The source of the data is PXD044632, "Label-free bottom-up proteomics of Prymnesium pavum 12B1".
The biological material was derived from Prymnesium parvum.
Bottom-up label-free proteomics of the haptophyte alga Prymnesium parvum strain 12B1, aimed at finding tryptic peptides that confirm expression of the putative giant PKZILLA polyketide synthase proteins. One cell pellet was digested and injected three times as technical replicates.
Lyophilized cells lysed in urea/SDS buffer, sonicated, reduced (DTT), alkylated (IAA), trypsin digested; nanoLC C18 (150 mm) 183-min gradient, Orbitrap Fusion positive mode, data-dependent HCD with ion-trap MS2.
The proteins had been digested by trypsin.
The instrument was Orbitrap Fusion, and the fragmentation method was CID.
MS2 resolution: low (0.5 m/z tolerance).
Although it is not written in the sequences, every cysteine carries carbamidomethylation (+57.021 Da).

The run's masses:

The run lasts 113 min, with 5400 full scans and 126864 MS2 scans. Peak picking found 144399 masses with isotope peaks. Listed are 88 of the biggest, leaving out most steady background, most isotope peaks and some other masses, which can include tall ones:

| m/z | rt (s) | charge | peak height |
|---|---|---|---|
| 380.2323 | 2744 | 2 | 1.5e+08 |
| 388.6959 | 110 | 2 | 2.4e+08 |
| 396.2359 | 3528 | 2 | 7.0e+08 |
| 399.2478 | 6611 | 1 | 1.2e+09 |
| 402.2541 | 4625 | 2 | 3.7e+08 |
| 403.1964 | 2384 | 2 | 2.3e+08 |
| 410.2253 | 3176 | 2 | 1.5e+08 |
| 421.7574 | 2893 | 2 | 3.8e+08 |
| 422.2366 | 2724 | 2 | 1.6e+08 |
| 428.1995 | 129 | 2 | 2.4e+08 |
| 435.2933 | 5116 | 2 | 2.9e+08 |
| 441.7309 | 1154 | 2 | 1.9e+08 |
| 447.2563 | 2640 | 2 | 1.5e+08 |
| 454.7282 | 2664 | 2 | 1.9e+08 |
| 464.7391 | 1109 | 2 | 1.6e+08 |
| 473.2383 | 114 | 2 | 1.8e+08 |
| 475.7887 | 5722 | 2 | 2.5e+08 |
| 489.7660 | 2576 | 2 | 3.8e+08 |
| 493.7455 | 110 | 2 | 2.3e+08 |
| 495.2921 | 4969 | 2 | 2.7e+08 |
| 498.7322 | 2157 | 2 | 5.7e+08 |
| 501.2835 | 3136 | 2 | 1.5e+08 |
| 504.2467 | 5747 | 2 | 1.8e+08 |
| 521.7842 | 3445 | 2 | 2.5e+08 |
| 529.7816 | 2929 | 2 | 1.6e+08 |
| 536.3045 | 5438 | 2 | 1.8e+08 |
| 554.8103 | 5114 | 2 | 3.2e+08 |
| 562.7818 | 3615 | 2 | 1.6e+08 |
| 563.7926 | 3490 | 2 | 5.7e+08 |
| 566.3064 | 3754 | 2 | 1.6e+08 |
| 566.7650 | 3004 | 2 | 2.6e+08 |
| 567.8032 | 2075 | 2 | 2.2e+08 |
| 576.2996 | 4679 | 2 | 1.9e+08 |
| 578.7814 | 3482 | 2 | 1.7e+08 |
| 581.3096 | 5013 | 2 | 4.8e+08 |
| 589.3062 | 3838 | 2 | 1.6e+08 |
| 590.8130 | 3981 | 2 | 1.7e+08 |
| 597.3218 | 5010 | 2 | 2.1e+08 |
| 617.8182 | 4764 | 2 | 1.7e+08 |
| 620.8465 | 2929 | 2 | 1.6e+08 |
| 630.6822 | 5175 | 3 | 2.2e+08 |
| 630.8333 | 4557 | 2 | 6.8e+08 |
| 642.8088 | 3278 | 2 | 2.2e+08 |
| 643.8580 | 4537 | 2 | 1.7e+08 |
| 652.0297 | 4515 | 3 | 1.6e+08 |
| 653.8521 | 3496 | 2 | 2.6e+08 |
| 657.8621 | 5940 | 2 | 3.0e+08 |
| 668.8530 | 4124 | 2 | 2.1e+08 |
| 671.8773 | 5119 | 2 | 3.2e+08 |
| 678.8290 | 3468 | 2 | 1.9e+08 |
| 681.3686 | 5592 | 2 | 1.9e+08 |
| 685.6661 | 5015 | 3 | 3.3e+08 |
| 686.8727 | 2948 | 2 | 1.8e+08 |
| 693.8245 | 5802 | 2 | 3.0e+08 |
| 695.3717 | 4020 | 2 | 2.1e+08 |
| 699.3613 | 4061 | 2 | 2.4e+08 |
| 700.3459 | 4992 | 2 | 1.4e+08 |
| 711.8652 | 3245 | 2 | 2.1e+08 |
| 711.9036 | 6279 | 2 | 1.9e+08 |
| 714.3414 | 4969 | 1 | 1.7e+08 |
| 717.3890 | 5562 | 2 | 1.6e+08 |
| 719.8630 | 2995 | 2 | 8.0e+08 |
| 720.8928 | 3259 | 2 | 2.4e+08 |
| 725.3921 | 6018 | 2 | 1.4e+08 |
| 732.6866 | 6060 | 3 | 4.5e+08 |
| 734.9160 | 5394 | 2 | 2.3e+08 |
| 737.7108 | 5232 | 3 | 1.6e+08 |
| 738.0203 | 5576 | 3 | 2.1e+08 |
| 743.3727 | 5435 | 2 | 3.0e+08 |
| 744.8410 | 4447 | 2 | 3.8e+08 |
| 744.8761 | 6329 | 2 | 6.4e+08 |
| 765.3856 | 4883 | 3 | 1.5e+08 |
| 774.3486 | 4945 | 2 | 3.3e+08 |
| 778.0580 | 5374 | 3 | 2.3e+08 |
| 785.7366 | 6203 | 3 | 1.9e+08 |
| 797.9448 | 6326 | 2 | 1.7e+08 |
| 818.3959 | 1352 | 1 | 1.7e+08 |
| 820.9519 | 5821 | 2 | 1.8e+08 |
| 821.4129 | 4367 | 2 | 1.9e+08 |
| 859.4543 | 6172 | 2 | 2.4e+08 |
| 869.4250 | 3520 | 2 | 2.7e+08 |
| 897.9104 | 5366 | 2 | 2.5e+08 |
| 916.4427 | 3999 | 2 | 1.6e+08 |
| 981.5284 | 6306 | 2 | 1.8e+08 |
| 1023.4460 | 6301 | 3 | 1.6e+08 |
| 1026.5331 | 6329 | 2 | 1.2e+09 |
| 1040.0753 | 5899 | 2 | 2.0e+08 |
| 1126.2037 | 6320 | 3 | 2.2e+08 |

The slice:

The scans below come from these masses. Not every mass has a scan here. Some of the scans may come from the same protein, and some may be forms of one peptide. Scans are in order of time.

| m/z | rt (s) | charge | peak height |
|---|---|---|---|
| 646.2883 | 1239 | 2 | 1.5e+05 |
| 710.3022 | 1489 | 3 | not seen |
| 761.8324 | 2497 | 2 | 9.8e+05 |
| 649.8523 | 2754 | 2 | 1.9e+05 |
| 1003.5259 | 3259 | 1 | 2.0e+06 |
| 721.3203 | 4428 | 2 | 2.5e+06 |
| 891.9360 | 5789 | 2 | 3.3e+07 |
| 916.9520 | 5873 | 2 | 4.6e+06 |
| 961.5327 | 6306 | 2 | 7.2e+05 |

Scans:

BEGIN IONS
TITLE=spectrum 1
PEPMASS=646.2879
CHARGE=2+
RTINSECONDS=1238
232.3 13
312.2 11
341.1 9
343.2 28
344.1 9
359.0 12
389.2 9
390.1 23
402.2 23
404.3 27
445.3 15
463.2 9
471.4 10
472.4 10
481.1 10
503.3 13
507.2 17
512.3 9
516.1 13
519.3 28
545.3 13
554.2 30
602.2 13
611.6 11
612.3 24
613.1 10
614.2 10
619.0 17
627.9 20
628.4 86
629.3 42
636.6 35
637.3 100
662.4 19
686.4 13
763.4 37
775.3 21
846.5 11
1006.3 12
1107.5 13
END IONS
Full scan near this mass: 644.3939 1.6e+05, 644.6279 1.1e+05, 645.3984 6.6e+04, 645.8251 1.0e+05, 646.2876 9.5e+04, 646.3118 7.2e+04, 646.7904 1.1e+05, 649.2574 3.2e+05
Plausible peptides:
1. LATNEDEEGTGR	0.99
Identified fragments: {"parent-H2O++": 637.3, "y_7": 763.4, "y_10++": 554.2, "y_5": 519.3, "y_10": 1107.5, "y_2": 232.3, "b_5-NH3": 512.3}

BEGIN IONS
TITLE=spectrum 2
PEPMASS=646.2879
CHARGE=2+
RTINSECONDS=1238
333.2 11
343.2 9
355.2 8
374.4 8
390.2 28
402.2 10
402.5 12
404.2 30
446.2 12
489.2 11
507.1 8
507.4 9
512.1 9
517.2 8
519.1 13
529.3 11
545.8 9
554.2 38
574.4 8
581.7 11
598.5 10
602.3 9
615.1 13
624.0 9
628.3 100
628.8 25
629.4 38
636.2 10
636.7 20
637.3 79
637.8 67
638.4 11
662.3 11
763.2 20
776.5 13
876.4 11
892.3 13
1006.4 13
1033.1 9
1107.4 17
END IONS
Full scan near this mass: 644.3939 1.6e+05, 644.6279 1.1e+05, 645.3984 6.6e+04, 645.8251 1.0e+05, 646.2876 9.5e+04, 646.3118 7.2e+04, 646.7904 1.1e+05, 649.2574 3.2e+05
Same precursor as scan 1 and at about the same time. The peaks in common include that scan's y_5, y_7, y_10 and y_10++.
Plausible peptides:
1. LATNEDEEGTGR	0.99
Identified fragments: {"parent-H2O++": 637.3, "y_10++": 554.2, "y_4": 390.2, "y_7": 763.2, "y_10": 1107.4, "y_9": 1006.4, "y_8": 892.3, "y_5": 519.1, "y_3": 333.2, "b_5": 529.3}

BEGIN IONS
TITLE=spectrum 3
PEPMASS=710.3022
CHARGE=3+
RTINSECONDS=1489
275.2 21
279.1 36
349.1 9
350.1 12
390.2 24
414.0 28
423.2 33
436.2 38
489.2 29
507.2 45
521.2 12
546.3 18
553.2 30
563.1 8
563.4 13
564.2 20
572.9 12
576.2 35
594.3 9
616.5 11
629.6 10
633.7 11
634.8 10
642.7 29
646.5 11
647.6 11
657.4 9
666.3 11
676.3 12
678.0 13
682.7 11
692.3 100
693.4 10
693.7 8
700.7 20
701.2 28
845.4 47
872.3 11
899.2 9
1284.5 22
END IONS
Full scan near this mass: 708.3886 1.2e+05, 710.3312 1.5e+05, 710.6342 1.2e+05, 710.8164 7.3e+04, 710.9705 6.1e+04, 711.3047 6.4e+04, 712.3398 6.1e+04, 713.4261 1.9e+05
Plausible peptides:
1. AADSSPSHESDEAPTASGDAAR	0.60
2. something unlisted	0.40
Identified fragments: {"y_9": 845.4, "y_6": 576.2, "y_9++": 423.2, "b_13++": 642.7, "y_5": 489.2, "b_13": 1284.5, "b_13-H2O++": 633.7}

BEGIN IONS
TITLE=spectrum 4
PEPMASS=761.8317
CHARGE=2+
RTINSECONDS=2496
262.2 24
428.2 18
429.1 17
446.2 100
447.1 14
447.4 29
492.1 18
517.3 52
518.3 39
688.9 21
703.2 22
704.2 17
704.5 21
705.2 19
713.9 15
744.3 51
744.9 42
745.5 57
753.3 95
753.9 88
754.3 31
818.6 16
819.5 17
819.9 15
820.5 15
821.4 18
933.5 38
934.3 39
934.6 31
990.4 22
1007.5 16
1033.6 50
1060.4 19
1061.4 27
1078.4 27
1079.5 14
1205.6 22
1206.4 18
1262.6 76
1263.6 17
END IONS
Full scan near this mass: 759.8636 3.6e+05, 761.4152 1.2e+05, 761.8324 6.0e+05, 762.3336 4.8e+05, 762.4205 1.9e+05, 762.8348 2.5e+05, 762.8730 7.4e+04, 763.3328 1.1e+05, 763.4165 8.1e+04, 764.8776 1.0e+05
Plausible peptides:
1. FNGGDVDDGEAPTTK	0.90
Identified fragments: {"y_4": 446.2, "y_5": 517.3, "y_9": 933.5, "b_2": 262.2, "y_7": 703.2, "b_7": 705.2, "b_11-NH3": 1060.4, "y_4-H2O": 428.2, "y_8": 818.6, "y_4 M+1": 447.1}

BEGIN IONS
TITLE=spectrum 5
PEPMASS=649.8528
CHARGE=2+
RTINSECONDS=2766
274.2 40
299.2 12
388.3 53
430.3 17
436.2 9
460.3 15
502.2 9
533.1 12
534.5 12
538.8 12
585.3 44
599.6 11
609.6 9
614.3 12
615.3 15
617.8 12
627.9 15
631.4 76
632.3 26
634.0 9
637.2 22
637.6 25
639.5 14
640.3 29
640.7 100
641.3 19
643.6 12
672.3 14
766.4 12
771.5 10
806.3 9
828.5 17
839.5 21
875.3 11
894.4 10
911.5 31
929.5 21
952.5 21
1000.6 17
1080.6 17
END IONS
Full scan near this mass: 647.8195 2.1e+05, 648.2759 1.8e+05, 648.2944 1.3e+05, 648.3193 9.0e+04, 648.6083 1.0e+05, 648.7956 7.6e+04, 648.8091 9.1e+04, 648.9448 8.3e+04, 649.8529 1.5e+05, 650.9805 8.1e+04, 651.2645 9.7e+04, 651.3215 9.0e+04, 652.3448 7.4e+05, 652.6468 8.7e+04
Plausible peptides:
1. GQLATGVQNPVSK	0.99
Identified fragments: {"parent-H2O++": 640.7, "y_9": 929.5, "y_8": 828.5, "y_10": 1000.6, "y_4": 430.3, "y_6": 672.3, "b_3": 299.2, "y_7": 771.5}

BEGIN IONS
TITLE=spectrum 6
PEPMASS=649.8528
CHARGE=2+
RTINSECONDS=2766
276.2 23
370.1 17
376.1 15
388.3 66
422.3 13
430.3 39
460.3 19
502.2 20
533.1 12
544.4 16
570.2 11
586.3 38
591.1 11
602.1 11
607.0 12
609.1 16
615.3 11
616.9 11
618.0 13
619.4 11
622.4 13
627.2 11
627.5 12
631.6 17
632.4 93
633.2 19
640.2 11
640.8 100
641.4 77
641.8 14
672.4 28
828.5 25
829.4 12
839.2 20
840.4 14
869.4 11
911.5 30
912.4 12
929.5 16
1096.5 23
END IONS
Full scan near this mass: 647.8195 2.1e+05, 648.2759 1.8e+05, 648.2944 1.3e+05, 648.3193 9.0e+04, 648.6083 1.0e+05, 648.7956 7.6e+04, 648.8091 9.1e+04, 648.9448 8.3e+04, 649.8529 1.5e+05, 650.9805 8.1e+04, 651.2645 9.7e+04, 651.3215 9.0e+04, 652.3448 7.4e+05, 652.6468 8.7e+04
The same precursor as scan 5 and at about the same time. Recurring here: scan 5's y_4, y_6, y_8 and y_9.
Plausible peptides:
1. GQLATGVQNPVSK	0.90
Identified fragments: {"parent-H2O++": 640.8, "y_4": 430.3, "y_6": 672.4, "y_8": 828.5, "b_4": 370.1, "y_9": 929.5, "y_5": 544.4, "y_8 M+1": 829.4, "b_9": 869.4}

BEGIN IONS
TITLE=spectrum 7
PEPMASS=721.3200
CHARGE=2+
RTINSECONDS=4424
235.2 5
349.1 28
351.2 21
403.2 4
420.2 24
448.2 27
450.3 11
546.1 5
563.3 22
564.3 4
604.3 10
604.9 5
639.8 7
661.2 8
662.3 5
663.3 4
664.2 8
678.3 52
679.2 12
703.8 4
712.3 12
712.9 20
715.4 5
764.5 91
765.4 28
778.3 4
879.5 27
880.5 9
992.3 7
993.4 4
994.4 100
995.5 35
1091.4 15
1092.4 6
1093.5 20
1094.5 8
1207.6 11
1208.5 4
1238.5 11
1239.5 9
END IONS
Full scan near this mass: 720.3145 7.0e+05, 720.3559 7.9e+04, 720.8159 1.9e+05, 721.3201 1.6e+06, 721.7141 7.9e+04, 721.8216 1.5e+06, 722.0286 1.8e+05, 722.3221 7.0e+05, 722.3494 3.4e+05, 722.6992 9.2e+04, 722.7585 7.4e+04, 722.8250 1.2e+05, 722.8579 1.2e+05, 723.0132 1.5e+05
Plausible peptides:
1. YANVDDPGCVFGK	0.99
Identified fragments: {"y_9": 994.4, "y_7": 764.5, "b_6": 678.3, "y_9 M+1": 995.5, "y_7 M+1": 765.4, "b_3": 349.1, "b_4": 448.2, "y_8": 879.5, "a_4": 420.2, "b_5": 563.3, "y_3": 351.2, "y_10": 1093.5, "b_10": 1091.4, "b_6 M+1": 679.2, "parent-H2O++": 712.3, "y_11": 1207.6, "y_4": 450.3, "b_11": 1238.5, "y_11++": 604.3, "y_8 M+1": 880.5, "b_11 M+1": 1239.5, "b_6-NH3": 661.2, "y_10 M+1": 1094.5, "b_9": 992.3, "y_12++": 639.8, "b_10 M+1": 1092.4, "b_5-NH3": 546.1, "b_2": 235.2, "y_11 M+1": 1208.5, "b_5 M+1": 564.3, "b_9 M+1": 993.4}

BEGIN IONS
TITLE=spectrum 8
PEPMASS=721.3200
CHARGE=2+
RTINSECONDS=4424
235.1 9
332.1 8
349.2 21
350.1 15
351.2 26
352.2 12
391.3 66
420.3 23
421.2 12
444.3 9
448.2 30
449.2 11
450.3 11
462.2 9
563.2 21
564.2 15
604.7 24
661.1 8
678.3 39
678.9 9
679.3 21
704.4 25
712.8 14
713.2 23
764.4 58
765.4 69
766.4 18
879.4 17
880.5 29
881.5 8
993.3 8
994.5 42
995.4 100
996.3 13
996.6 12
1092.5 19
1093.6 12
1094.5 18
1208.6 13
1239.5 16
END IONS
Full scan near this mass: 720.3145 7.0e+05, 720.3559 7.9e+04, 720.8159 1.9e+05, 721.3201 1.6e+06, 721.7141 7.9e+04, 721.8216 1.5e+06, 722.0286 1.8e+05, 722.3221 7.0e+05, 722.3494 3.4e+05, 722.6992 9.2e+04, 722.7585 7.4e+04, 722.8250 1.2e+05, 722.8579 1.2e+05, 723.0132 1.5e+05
The same precursor as scan 7 and at about the same time. The peaks in common include scan 7's b_4, b_5, b_6, y_3, y_4, y_7, y_8 and y_9.
Plausible peptides:
1. YANVDDPGCVFGK	0.99
Identified fragments: {"y_7": 764.4, "y_9": 994.5, "b_6": 678.3, "b_4": 448.2, "y_3": 351.2, "a_4": 420.3, "b_3": 349.2, "b_5": 563.2, "y_8": 879.4, "b_4 M+1": 449.2, "y_4": 450.3, "b_2": 235.1, "b_3-NH3": 332.1}

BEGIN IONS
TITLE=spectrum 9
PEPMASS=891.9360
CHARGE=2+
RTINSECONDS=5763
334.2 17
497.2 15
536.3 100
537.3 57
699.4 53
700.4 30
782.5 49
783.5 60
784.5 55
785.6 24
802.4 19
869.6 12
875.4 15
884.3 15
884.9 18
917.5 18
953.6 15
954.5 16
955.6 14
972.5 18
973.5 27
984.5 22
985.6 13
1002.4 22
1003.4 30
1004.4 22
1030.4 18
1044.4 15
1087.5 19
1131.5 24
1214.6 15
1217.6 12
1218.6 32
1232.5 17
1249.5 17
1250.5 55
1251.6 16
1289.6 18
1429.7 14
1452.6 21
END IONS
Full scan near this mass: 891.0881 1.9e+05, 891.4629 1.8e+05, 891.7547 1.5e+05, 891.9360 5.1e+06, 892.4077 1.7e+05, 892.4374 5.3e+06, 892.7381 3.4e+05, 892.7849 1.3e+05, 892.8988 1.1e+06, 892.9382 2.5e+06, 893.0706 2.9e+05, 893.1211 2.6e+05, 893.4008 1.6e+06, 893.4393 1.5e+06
Plausible peptides: unidentified

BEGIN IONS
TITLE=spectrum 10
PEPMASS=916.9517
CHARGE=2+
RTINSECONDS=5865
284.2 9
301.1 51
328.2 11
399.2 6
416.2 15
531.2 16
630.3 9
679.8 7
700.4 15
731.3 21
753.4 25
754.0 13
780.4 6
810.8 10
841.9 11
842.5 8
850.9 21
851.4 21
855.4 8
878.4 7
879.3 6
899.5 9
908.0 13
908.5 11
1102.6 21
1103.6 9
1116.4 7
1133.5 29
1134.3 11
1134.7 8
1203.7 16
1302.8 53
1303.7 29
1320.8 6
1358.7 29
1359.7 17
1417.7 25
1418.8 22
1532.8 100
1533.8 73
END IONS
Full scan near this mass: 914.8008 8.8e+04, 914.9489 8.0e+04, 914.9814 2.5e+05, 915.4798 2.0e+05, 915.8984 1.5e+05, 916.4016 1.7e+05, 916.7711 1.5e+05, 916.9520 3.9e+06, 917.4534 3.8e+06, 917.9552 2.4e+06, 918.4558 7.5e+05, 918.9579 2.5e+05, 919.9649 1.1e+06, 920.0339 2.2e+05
Plausible peptides:
1. VLDFPKPGTFTVDDPAN	0.99
Identified fragments: {"b_14": 1532.8, "b_14 M+1": 1533.8, "b_12": 1302.8, "y_3": 301.1, "b_12 M+1": 1303.7, "y_11": 1133.5, "y_13": 1358.7, "y_14++": 753.4, "b_13": 1417.7, "b_13 M+1": 1418.8, "b_10": 1102.6, "b_16++": 850.9, "y_7": 731.3, "y_13 M+1": 1359.7, "y_5": 531.2, "b_11": 1203.7, "y_4": 416.2, "b_6": 700.4, "parent-H2O++": 908.0, "b_3": 328.2, "y_15++": 810.8, "y_3-NH3": 284.2, "y_6": 630.3, "b_10 M+1": 1103.6, "y_13++": 679.8, "y_8": 878.4, "y_11-NH3": 1116.4, "b_7-NH3": 780.4, "y_4-NH3": 399.2}

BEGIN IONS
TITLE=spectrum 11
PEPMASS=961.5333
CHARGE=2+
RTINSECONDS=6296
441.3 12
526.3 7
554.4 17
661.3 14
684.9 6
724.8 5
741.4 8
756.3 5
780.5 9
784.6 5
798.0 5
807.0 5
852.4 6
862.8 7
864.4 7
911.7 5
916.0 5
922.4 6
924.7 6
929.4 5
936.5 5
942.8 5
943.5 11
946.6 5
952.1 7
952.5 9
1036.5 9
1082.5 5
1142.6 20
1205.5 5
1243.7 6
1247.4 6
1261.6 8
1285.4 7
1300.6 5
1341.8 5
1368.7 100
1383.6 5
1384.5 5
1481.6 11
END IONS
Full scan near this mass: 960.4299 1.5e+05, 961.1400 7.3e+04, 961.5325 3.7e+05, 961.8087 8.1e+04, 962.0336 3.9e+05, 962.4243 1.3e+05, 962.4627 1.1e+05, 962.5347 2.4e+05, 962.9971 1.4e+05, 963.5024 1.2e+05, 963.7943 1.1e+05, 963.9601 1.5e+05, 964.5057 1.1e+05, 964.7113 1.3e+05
Plausible peptides:
1. VVEILPEPIGTLPSVCAK	0.90
Identified fragments: {"y_13": 1368.7, "y_11": 1142.6, "b_5": 554.4, "y_6": 661.3, "b_4": 441.3, "y_14": 1481.6, "parent-H2O++": 952.5, "b_7": 780.5, "b_12": 1261.6, "y_14++": 741.4, "a_5": 526.3, "y_13++": 684.9, "b_12-H2O": 1243.7, "y_15++": 798.0, "y_7-H2O": 756.3, "b_13-NH3": 1341.8}

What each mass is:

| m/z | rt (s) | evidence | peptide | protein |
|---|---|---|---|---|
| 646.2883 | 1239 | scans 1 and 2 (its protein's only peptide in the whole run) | LATNEDEEGTGR | DNA 3'-5' helicase (A0AB34KAJ3) (rests on one peptide) |
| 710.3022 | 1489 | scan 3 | AADSSPSHESDEAPTASGDAAR (uncertain) | Rab3 GTPase-activating protein catalytic subunit (A0AB34KBC6), if the peptide is right |
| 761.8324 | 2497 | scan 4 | FNGGDVDDGEAPTTK | Uncharacterized protein (A0AB34K0J5) |
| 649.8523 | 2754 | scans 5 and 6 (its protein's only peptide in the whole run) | GQLATGVQNPVSK | SHSP domain-containing protein (A0AB34IV21) (rests on one peptide) |
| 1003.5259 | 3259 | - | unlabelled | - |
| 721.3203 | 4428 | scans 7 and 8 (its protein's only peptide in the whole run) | YANVDDPGCVFGK | Uncharacterized protein (A0AB34K7D8) (rests on one peptide) |
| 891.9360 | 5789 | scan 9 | unlabelled | - |
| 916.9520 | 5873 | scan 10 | VLDFPKPGTFTVDDPAN | UTP-monosaccharide-1-phosphate uridylyltransferase (A0AB34IZT6) |
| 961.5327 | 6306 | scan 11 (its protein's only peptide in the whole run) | VVEILPEPIGTLPSVCAK | Mannose-P-dolichol utilization defect 1 protein homolog (A0AB34K837) (rests on one peptide) |